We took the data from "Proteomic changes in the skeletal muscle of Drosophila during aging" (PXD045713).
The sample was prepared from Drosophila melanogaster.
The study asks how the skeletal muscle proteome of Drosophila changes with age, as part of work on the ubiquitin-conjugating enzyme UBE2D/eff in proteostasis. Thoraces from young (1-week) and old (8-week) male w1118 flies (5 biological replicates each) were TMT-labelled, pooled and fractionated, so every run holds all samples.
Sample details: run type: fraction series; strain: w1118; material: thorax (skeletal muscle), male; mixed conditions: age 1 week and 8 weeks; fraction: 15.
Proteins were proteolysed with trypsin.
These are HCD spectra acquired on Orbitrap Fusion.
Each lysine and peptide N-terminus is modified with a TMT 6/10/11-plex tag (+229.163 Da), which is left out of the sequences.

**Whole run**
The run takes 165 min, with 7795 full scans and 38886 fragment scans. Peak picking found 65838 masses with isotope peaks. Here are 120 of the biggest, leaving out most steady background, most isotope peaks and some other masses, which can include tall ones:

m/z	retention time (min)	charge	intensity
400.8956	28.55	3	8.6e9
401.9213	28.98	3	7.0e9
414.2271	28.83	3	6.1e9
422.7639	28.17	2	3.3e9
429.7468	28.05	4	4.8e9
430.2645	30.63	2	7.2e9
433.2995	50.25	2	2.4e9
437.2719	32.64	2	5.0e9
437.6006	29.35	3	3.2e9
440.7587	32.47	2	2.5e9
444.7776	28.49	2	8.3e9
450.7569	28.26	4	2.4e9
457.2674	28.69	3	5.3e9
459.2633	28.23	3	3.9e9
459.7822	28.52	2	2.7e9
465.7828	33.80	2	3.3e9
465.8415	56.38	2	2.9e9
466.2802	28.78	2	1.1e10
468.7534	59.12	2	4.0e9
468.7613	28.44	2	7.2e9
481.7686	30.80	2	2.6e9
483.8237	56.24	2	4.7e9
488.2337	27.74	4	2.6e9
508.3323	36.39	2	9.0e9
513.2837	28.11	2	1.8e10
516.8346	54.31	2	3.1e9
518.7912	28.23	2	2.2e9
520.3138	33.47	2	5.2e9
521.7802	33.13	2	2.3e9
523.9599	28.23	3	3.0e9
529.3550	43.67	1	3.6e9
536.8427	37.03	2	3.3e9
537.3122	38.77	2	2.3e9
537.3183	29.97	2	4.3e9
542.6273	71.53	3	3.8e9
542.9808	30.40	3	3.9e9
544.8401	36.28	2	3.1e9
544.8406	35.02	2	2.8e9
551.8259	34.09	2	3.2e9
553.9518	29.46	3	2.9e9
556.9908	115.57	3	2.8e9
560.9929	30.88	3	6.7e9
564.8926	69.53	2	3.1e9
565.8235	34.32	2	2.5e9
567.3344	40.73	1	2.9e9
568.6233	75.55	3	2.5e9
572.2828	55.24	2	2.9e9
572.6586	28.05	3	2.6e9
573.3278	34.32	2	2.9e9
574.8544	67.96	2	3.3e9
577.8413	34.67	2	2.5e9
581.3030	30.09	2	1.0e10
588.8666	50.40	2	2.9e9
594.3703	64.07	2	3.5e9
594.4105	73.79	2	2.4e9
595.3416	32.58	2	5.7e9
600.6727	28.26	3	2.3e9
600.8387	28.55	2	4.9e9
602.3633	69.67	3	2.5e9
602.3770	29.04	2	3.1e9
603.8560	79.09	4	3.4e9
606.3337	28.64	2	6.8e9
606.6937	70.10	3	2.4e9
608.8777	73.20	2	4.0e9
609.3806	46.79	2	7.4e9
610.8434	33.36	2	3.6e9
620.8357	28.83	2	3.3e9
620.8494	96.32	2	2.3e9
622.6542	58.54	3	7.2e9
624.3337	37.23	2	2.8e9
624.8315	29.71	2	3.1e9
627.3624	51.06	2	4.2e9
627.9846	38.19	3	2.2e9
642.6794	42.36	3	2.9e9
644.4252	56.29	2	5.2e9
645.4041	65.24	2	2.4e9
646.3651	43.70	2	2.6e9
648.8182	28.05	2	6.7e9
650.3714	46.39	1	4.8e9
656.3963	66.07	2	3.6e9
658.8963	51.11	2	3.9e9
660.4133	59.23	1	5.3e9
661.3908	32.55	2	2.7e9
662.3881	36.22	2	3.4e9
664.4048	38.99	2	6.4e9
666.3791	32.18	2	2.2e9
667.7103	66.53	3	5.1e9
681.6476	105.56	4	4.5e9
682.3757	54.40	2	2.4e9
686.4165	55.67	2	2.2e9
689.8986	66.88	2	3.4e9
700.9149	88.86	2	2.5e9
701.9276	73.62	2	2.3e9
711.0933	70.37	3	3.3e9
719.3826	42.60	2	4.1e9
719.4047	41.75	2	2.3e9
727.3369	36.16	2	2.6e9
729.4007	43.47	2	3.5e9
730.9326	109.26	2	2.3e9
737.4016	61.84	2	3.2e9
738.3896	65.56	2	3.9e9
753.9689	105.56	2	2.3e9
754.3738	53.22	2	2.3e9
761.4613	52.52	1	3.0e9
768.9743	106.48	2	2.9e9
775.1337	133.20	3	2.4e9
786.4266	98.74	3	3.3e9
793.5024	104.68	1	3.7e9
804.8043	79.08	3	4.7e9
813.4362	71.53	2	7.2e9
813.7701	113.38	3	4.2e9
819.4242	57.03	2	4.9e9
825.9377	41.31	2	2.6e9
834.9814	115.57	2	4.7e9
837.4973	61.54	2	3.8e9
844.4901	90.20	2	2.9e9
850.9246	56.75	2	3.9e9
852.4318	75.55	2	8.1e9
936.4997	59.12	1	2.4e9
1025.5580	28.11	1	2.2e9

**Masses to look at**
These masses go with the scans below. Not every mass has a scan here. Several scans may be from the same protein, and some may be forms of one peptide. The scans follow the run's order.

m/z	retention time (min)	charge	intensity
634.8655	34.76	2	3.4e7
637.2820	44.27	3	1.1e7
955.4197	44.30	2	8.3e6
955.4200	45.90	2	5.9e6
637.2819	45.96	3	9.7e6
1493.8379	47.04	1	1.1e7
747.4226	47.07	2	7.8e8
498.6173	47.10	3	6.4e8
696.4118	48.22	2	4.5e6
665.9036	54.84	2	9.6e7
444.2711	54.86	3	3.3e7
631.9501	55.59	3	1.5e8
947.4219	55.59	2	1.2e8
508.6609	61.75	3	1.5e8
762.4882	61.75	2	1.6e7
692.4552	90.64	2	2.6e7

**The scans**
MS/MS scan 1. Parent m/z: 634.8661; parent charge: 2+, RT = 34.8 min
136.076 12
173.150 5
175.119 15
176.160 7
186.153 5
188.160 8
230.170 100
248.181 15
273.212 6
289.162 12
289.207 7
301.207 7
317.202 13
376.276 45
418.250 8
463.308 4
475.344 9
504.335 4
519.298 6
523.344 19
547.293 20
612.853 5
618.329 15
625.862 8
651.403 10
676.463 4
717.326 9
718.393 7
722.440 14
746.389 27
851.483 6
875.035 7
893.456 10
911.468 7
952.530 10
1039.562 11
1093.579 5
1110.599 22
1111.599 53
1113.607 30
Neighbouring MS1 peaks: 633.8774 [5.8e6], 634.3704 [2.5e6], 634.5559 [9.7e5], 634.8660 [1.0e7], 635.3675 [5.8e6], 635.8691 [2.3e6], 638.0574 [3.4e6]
Assignment: STEAQFK
Chance of being right: 99%
Marked peaks: 376.276 y_1 +K, 523.344 y_2 +F, 651.403 y_3 +Q, 722.440 y_4 +A, 851.483 y_5 +E, 952.530 y_6 +T, 317.202 b_1 +S, 418.250 b_2 +T, 547.293 b_3 +E, 618.329 b_4 +A, 746.389 b_5 +Q, 893.456 b_6 +F, 289.207 a_1, 519.298 a_3, 718.393 a_5, 625.862 prec-H2O 2+, 230.170 tag ion

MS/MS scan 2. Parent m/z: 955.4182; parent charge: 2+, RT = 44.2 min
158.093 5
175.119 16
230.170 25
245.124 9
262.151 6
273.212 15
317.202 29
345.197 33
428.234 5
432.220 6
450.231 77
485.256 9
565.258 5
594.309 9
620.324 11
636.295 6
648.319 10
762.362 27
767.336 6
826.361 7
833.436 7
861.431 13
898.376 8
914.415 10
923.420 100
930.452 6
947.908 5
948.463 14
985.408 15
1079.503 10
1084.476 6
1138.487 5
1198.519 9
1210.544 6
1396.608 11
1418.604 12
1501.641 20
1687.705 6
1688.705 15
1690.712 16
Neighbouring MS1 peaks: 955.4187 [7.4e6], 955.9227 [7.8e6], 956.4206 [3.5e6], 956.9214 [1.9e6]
Assignment: DM(+15.99)GYNVSMMADSTSR
Chance of being right: 99%
Marked peaks: 175.119 y_1 +R, 262.151 y_2 +S, 450.231 y_4 +ST, 565.258 y_5 +D, 636.295 y_6 +A, 767.336 y_7 +M, 898.376 y_8 +M, 985.408 y_9 +S, 1084.476 y_10 +V, 1198.519 y_11 +N, 1418.604 y_13 +GY, 345.197 b_1 +D, 826.361 b_5, 158.093 y_1-NH3, 245.124 y_2-NH3, 432.220 y_4-H2O, 1501.641 y_14-CH4SO, 428.234 b_2-CH4SO, 485.256 b_3-CH4SO, 648.319 b_4-CH4SO, 762.362 b_5-CH4SO, 861.431 b_6-CH4SO, 948.463 b_7-CH4SO, 1079.503 b_8-CH4SO, 1210.544 b_9-CH4SO, 1396.608 b_11-CH4SO, 317.202 a_1, 923.420 prec-CH4SO 2+, 230.170 tag ion

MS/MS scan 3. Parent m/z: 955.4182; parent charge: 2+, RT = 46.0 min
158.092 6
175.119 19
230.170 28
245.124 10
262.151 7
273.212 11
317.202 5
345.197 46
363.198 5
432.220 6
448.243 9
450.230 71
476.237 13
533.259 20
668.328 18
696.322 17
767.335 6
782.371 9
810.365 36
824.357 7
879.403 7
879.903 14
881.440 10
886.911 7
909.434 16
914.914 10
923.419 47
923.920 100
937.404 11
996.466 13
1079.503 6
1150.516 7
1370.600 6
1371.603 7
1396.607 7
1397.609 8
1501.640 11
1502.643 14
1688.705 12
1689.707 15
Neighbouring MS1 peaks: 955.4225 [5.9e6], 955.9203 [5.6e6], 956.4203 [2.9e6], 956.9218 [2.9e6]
The same precursor as scan 2, but 2 min later. A modification may sit on another residue here, which would move the fragments between the two sites. Shared peaks include scan 2's b_1, y_1, y_2, y_4 and y_7.
Assignment: DMGYNVSM(+15.99)MADSTSR
Chance of being right: 90%
Other candidates: DMGYNVSMM(+15.99)ADSTSR, 5%
These differ only in where the modification sits.
Marked peaks under the best match: 175.119 y_1 +R, 262.151 y_2 +S, 363.198 y_3 +T, 450.230 y_4 +S, 767.335 y_7 +MAD, 345.197 b_1 +D, 476.237 b_2 +M, 533.259 b_3 +G, 696.322 b_4 +Y, 810.365 b_5 +N, 909.434 b_6 +V, 996.466 b_7 +S, 158.092 y_1-NH3, 245.124 y_2-NH3, 432.220 y_4-H2O, 937.404 y_9-CH4SO, 1150.516 y_11-CH4SO, 1370.600 y_13-CH4SO, 1501.640 y_14-CH4SO, 1079.503 b_8-CH4SO, 1396.607 b_11-CH4SO, 317.202 a_1, 448.243 a_2, 668.328 a_4, 782.371 a_5, 881.440 a_6, 923.419 prec-CH4SO 2+, 230.170 tag ion, 923.920 prec-CH4SO 2+ iso1, 1371.603 y_13-CH4SO iso1, 1397.609 b_11-CH4SO iso1, 1502.643 y_14-CH4SO iso1

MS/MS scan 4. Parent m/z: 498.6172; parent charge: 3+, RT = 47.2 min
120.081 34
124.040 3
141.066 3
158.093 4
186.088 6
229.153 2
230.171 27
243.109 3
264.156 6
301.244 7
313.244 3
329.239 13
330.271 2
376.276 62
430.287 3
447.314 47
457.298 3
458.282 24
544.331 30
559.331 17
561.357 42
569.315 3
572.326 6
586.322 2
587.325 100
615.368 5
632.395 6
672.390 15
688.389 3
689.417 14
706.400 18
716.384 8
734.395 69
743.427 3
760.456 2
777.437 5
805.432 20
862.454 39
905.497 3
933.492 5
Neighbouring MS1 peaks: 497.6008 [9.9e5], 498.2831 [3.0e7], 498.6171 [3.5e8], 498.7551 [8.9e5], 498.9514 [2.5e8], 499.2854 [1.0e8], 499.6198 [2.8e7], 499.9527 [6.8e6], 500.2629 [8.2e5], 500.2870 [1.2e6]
Assignment: VEEFAGANAK
Chance of being right: 99%
Marked peaks: 376.276 y_1 +K, 447.314 y_2 +A, 561.357 y_3 +N, 632.395 y_4 +A, 689.417 y_5 +G, 760.456 y_6 +A, 329.239 b_1 +V, 458.282 b_2 +E, 587.325 b_3 +E, 734.395 b_4 +F, 805.432 b_5 +A, 862.454 b_6 +G, 933.492 b_7 +A, 544.331 y_3-NH3, 615.368 y_4-NH3, 672.390 y_5-NH3, 743.427 y_6-NH3, 569.315 b_3-H2O, 716.384 b_4-H2O, 301.244 a_1, 430.287 a_2, 559.331 a_3, 706.400 a_4, 777.437 a_5, 905.497 a_7, 158.093 internal AN-CO, 186.088 internal AN, 243.109 internal GAN, 120.081 immonium F, 230.171 tag ion

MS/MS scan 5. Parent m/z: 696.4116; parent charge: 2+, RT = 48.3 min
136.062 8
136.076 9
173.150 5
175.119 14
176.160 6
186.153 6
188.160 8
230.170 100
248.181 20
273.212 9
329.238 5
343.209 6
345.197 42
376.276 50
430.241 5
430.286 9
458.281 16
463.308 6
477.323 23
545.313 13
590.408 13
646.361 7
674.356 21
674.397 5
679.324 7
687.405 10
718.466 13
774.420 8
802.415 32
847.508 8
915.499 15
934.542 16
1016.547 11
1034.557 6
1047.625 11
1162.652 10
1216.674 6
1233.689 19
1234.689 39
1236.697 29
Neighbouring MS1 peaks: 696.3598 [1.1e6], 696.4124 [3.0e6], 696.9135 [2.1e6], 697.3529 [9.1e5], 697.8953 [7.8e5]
Assignment: DLSEQLTK
Chance of being right: 99%
Marked peaks: 376.276 y_1 +K, 477.323 y_2 +T, 590.408 y_3 +L, 718.466 y_4 +Q, 847.508 y_5 +E, 934.542 y_6 +S, 1047.625 y_7 +L, 345.197 b_1 +D, 458.281 b_2 +L, 545.313 b_3 +S, 674.356 b_4 +E, 802.415 b_5 +Q, 915.499 b_6 +L, 1016.547 b_7 +T, 430.286 a_2, 646.361 a_4, 774.420 a_5, 687.405 prec-H2O 2+, 230.170 tag ion

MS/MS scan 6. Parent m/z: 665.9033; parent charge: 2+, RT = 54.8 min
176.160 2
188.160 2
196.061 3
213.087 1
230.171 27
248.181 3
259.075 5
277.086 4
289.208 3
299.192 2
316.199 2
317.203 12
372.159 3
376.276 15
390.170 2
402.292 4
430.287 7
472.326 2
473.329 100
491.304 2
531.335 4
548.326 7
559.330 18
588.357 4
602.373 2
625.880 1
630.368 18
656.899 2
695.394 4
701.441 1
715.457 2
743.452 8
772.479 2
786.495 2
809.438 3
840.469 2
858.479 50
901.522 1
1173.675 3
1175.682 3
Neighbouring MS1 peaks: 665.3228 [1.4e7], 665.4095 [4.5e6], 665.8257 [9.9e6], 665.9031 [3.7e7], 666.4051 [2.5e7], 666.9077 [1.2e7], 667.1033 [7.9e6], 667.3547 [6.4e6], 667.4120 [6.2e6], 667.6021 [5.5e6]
Assignment: SLEAIDPK
Chance of being right: 99%
Marked peaks: 376.276 y_1 +K, 473.329 y_2 +P, 588.357 y_3 +D, 701.441 y_4 +I, 772.479 y_5 +A, 901.522 y_6 +E, 317.203 b_1 +S, 430.287 b_2 +L, 559.330 b_3 +E, 630.368 b_4 +A, 743.452 b_5 +I, 858.479 b_6 +D, 840.469 b_6-H2O, 289.208 a_1, 402.292 a_2, 531.335 a_3, 602.373 a_4, 715.457 a_5, 656.899 prec-H2O 2+, 213.087 internal DP, 230.171 tag ion

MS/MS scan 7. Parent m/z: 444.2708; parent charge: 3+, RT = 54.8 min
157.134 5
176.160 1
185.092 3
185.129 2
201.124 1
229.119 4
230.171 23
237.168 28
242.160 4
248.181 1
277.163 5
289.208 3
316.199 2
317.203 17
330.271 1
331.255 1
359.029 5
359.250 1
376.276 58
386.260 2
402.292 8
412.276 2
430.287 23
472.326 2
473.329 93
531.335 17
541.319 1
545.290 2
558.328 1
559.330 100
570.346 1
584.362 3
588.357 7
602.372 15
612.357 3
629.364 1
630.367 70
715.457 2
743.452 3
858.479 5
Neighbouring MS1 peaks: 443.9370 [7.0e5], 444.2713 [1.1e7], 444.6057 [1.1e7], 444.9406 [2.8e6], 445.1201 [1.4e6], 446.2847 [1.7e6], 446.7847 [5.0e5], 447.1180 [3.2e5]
The same neutral mass as scan 6, in a different charge state and at about the same time. Shared peaks include that scan's b_2, b_3, b_4, b_5, b_6, y_1, y_2 and y_3.
Assignment: SLEAIDPK
Chance of being right: 99%
Marked peaks: 376.276 y_1 +K, 473.329 y_2 +P, 237.168 y_2 2+, 588.357 y_3 +D, 317.203 b_1 +S, 430.287 b_2 +L, 559.330 b_3 +E, 630.367 b_4 +A, 743.452 b_5 +I, 858.479 b_6 +D, 359.250 y_1-NH3, 570.346 y_3-H2O, 412.276 b_2-H2O, 541.319 b_3-H2O, 612.357 b_4-H2O, 289.208 a_1, 402.292 a_2, 531.335 a_3, 602.372 a_4, 715.457 a_5, 157.134 internal AI-CO, 185.129 internal AI, 201.124 internal ID-CO, 229.119 internal ID, 230.171 tag ion

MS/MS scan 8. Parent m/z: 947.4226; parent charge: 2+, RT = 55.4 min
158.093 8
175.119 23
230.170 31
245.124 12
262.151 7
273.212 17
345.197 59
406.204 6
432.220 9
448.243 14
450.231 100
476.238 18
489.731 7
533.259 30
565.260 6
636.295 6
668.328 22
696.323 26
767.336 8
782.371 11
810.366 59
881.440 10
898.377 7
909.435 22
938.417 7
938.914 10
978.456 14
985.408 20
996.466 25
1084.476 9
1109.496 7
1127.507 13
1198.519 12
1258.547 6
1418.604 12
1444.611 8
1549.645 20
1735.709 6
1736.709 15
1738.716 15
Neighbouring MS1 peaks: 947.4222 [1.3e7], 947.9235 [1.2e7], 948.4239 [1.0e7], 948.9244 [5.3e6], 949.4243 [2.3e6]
Relative to scan 2, the neutral mass is about 15.99 Da lighter. Shared peaks include that scan's y_5, y_6, y_7, y_8, y_9, y_10, y_11 and y_13. Shifted by that mass: that scan's b_5 to 810.366.
Assignment: DMGYNVSMMADSTSR
Chance of being right: 99%
Marked peaks: 175.119 y_1 +R, 262.151 y_2 +S, 450.231 y_4 +ST, 565.260 y_5 +D, 636.295 y_6 +A, 767.336 y_7 +M, 898.377 y_8 +M, 985.408 y_9 +S, 1084.476 y_10 +V, 1198.519 y_11 +N, 1418.604 y_13 +GY, 1549.645 y_14 +M, 345.197 b_1 +D, 476.238 b_2 +M, 533.259 b_3 +G, 696.323 b_4 +Y, 810.366 b_5 +N, 909.435 b_6 +V, 996.466 b_7 +S, 1127.507 b_8 +M, 1258.547 b_9 +M, 1444.611 b_11 +AD, 158.093 y_1-NH3, 245.124 y_2-NH3, 432.220 y_4-H2O, 978.456 b_7-H2O, 1109.496 b_8-H2O, 448.243 a_2, 668.328 a_4, 782.371 a_5, 881.440 a_6, 938.417 prec-H2O 2+, 938.914 prec-NH3 2+, 230.170 tag ion

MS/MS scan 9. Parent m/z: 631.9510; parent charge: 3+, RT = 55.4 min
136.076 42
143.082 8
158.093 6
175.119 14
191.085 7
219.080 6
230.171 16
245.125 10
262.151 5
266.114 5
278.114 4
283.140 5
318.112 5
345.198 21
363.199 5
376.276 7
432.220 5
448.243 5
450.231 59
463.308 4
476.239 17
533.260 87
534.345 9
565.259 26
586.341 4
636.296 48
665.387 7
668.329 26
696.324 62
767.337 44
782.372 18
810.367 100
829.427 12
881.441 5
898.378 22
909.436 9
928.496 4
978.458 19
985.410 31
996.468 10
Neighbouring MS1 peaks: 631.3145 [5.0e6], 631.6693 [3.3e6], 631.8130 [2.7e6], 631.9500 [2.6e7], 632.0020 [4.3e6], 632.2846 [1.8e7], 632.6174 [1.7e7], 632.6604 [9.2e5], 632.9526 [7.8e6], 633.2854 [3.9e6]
Same neutral mass as scan 8, at another charge and at about the same time. Shared peaks include scan 8's y_1, y_2, y_4, y_5, y_6, y_7, y_8 and y_9.
Assignment: DMGYNVSMMADSTSR
Chance of being right: 99%
Marked peaks: 175.119 y_1 +R, 262.151 y_2 +S, 363.199 y_3 +T, 450.231 y_4 +S, 565.259 y_5 +D, 636.296 y_6 +A, 767.337 y_7 +M, 898.378 y_8 +M, 985.410 y_9 +S, 345.198 b_1 +D, 476.239 b_2 +M, 533.260 b_3 +G, 696.324 b_4 +Y, 810.367 b_5 +N, 909.436 b_6 +V, 996.468 b_7 +S, 158.093 y_1-NH3, 245.125 y_2-NH3, 432.220 y_4-H2O, 978.458 b_7-H2O, 448.243 a_2, 668.329 a_4, 782.372 a_5, 881.441 a_6, 191.085 internal SM-CO, 219.080 internal SM, 278.114 internal YN, 318.112 internal MAD, 136.076 immonium Y, 230.171 tag ion
Likely interfering peptide: DLQQDVYHMASK (3+), giving 376.276 y_1, 463.308 y_2, 534.345 y_3, 586.341 b_3, 665.387 y_4, 829.427 b_5, 928.496 b_6

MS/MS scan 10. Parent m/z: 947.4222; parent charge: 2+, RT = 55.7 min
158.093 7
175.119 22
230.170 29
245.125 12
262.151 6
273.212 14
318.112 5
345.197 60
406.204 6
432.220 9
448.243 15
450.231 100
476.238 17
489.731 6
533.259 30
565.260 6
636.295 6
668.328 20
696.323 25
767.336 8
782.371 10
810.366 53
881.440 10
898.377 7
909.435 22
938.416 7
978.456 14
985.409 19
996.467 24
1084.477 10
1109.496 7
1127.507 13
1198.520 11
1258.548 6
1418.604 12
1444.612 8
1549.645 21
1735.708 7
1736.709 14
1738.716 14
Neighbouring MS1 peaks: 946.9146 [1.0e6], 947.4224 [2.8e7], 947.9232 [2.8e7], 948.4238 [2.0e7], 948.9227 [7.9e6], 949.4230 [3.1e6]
Same precursor as scan 8 and at about the same time. Recurring here: that scan's y_6, y_7, y_8, y_9, y_10, y_11, y_13 and y_14.
Assignment: DMGYNVSMMADSTSR
Chance of being right: 99%
Marked peaks: 175.119 y_1 +R, 262.151 y_2 +S, 450.231 y_4 +ST, 565.260 y_5 +D, 636.295 y_6 +A, 767.336 y_7 +M, 898.377 y_8 +M, 985.409 y_9 +S, 1084.477 y_10 +V, 1198.520 y_11 +N, 1418.604 y_13 +GY, 1549.645 y_14 +M, 345.197 b_1 +D, 476.238 b_2 +M, 533.259 b_3 +G, 696.323 b_4 +Y, 810.366 b_5 +N, 909.435 b_6 +V, 996.467 b_7 +S, 1127.507 b_8 +M, 1258.548 b_9 +M, 1444.612 b_11 +AD, 158.093 y_1-NH3, 245.125 y_2-NH3, 432.220 y_4-H2O, 978.456 b_7-H2O, 1109.496 b_8-H2O, 448.243 a_2, 668.328 a_4, 782.371 a_5, 881.440 a_6, 938.416 prec-H2O 2+, 318.112 internal MAD, 230.170 tag ion

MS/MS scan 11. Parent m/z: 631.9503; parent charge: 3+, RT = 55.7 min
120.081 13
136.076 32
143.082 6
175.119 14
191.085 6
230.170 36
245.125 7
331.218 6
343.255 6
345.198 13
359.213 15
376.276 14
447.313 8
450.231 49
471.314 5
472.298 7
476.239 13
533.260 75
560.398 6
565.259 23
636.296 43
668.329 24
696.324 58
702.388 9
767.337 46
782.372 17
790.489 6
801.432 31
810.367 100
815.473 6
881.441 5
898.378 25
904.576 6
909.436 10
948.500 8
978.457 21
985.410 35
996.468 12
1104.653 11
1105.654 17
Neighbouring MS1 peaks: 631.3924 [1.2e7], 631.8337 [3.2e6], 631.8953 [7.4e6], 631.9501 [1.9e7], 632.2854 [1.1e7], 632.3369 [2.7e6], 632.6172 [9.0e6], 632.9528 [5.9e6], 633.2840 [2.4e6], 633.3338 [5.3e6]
Same neutral mass as scan 10, in a different charge state and at about the same time. Shared peaks include scan 10's b_7, y_1, y_4, y_5, y_6, y_7, y_8 and y_9.
Assignment: DMGYNVSMMADSTSR
Chance of being right: 99%
Marked peaks: 175.119 y_1 +R, 450.231 y_4 +STS, 565.259 y_5 +D, 636.296 y_6 +A, 767.337 y_7 +M, 898.378 y_8 +M, 985.410 y_9 +S, 345.198 b_1 +D, 476.239 b_2 +M, 533.260 b_3 +G, 696.324 b_4 +Y, 810.367 b_5 +N, 909.436 b_6 +V, 996.468 b_7 +S, 245.125 y_2-NH3, 978.457 b_7-H2O, 668.329 a_4, 782.372 a_5, 881.441 a_6, 136.076 immonium Y, 230.170 tag ion

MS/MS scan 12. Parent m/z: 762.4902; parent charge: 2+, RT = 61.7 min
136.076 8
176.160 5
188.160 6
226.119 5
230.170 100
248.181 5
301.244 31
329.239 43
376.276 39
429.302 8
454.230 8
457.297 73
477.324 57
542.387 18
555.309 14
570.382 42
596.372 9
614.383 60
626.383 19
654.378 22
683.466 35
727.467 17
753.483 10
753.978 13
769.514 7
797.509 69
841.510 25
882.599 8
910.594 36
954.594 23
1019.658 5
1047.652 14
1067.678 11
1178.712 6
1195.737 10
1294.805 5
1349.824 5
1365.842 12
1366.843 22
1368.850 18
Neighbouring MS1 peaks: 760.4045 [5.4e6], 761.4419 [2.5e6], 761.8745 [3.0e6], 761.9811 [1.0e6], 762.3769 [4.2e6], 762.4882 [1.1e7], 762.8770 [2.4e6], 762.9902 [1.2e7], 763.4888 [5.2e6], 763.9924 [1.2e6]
Assignment: VQILNIHTK
Chance of being right: 99%
Marked peaks: 376.276 y_1 +K, 477.324 y_2 +T, 614.383 y_3 +H, 727.467 y_4 +I, 841.510 y_5 +N, 954.594 y_6 +L, 1067.678 y_7 +I, 1195.737 y_8 +Q, 329.239 b_1 +V, 457.297 b_2 +Q, 570.382 b_3 +I, 683.466 b_4 +L, 797.509 b_5 +N, 910.594 b_6 +I, 1047.652 b_7 +H, 596.372 y_3-H2O, 1178.712 y_8-NH3, 301.244 a_1, 429.302 a_2, 542.387 a_3, 769.514 a_5, 882.599 a_6, 1019.658 a_7, 753.483 prec-H2O 2+, 753.978 prec-NH3 2+, 230.170 tag ion

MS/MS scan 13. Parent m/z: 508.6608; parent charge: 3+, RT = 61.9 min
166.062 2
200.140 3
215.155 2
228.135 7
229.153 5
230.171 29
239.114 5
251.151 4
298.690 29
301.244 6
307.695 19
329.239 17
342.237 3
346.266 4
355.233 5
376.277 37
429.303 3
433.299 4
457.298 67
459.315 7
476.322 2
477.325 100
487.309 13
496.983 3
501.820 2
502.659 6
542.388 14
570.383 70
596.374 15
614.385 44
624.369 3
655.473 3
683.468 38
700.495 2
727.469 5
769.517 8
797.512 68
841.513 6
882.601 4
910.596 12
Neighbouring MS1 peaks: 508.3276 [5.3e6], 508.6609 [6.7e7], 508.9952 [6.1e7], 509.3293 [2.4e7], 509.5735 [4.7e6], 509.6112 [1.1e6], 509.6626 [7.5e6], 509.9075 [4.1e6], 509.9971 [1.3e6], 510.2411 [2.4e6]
Same neutral mass as scan 12, in a different charge state and at about the same time. Recurring here: that scan's b_4, b_5, b_6, y_1, y_2, y_3, y_4 and y_5.
Assignment: VQILNIHTK
Chance of being right: 99%
Marked peaks: 376.277 y_1 +K, 477.325 y_2 +T, 614.385 y_3 +H, 307.695 y_3 2+, 727.469 y_4 +I, 841.513 y_5 +N, 329.239 b_1 +V, 457.298 b_2 +Q, 570.383 b_3 +I, 683.468 b_4 +L, 797.512 b_5 +N, 910.596 b_6 +I, 459.315 y_2-H2O, 596.374 y_3-H2O, 298.690 y_3-H2O 2+, 355.233 y_4-H2O 2+, 301.244 a_1, 429.303 a_2, 542.388 a_3, 655.473 a_4, 769.517 a_5, 882.601 a_6, 502.659 prec-H2O 3+, 200.140 internal LN-CO, 228.135 internal LN, 239.114 internal HT, 251.151 internal IH, 230.171 tag ion

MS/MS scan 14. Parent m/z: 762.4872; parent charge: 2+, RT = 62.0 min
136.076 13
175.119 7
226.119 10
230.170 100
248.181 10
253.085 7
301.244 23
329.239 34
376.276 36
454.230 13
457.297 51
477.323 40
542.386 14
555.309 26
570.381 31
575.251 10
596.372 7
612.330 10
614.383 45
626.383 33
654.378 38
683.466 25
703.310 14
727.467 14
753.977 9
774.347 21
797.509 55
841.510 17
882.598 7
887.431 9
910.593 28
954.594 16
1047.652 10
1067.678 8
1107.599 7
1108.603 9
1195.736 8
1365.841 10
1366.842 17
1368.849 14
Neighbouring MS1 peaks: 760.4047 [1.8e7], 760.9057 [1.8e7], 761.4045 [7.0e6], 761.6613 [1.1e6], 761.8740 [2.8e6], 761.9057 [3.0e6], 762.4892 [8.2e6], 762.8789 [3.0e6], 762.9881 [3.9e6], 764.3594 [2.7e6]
The same neutral mass as scan 13, at another charge and at about the same time. Recurring here: scan 13's b_4, b_5, b_6, y_1, y_2, y_3, y_4 and y_5.
Assignment: VQILNIHTK
Chance of being right: 99%
Marked peaks: 376.276 y_1 +K, 477.323 y_2 +T, 614.383 y_3 +H, 727.467 y_4 +I, 841.510 y_5 +N, 954.594 y_6 +L, 1067.678 y_7 +I, 1195.736 y_8 +Q, 329.239 b_1 +V, 457.297 b_2 +Q, 570.381 b_3 +I, 683.466 b_4 +L, 797.509 b_5 +N, 910.593 b_6 +I, 1047.652 b_7 +H, 596.372 y_3-H2O, 301.244 a_1, 542.386 a_3, 882.598 a_6, 753.977 prec-NH3 2+, 230.170 tag ion

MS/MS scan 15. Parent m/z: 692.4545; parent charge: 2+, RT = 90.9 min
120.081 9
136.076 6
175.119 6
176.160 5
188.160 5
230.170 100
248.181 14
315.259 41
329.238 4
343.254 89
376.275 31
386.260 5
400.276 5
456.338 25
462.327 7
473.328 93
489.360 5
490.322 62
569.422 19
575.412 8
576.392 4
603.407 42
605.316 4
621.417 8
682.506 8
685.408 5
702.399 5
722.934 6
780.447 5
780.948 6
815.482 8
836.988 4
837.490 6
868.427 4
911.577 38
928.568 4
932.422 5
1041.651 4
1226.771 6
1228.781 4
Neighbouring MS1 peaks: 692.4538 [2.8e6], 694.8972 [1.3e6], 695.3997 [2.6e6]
Assignment: LLILNDPK
Chance of being right: 99%
Marked peaks: 376.275 y_1 +K, 473.328 y_2 +P, 702.399 y_4 +ND, 815.482 y_5 +L, 928.568 y_6 +I, 1041.651 y_7 +L, 343.254 b_1 +L, 456.338 b_2 +L, 569.422 b_3 +I, 682.506 b_4 +L, 911.577 b_6 +ND, 315.259 a_1, 230.170 tag ion

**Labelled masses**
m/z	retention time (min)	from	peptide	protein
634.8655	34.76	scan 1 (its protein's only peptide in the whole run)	STEAQFK	protein-tyrosine-phosphatase (Q0KI81) (rests on one peptide)
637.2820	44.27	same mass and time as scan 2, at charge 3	DM(+15.99)GYNVSMMADSTSR	Vha68-2
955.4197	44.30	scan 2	DM(+15.99)GYNVSMMADSTSR	Vha68-2
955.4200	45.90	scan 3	DMGYNVSM(+15.99)MADSTSR (site uncertain)	Vha68-2
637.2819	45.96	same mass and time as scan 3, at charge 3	DMGYNVSM(+15.99)MADSTSR (site uncertain)	Vha68-2
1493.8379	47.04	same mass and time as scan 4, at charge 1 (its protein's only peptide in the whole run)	VEEFAGANAK	Trx2 (rests on one peptide)
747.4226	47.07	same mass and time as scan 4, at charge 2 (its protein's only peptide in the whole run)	VEEFAGANAK	Trx2 (rests on one peptide)
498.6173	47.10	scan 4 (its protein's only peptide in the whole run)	VEEFAGANAK	Trx2 (rests on one peptide)
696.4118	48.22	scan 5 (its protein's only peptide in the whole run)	DLSEQLTK	enok (rests on one peptide)
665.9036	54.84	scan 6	SLEAIDPK	comt
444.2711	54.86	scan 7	SLEAIDPK	comt
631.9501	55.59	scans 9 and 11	DMGYNVSMMADSTSR	Vha68-2
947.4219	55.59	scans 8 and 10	DMGYNVSMMADSTSR	Vha68-2
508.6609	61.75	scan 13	VQILNIHTK	comt (or a close relative)
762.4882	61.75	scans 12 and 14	VQILNIHTK	comt (or a close relative)
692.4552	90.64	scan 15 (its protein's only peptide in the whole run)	LLILNDPK	Dmac2 (rests on one peptide)

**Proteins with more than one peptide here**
- Scans 6, 7, 12, 13 and 14: 2 peptides of Vesicle-fusing ATPase 1 (comt, P46461). These scans cover residues 152-159 and 404-412 of its 745 residues. 1 of the peptides could also come from a close relative.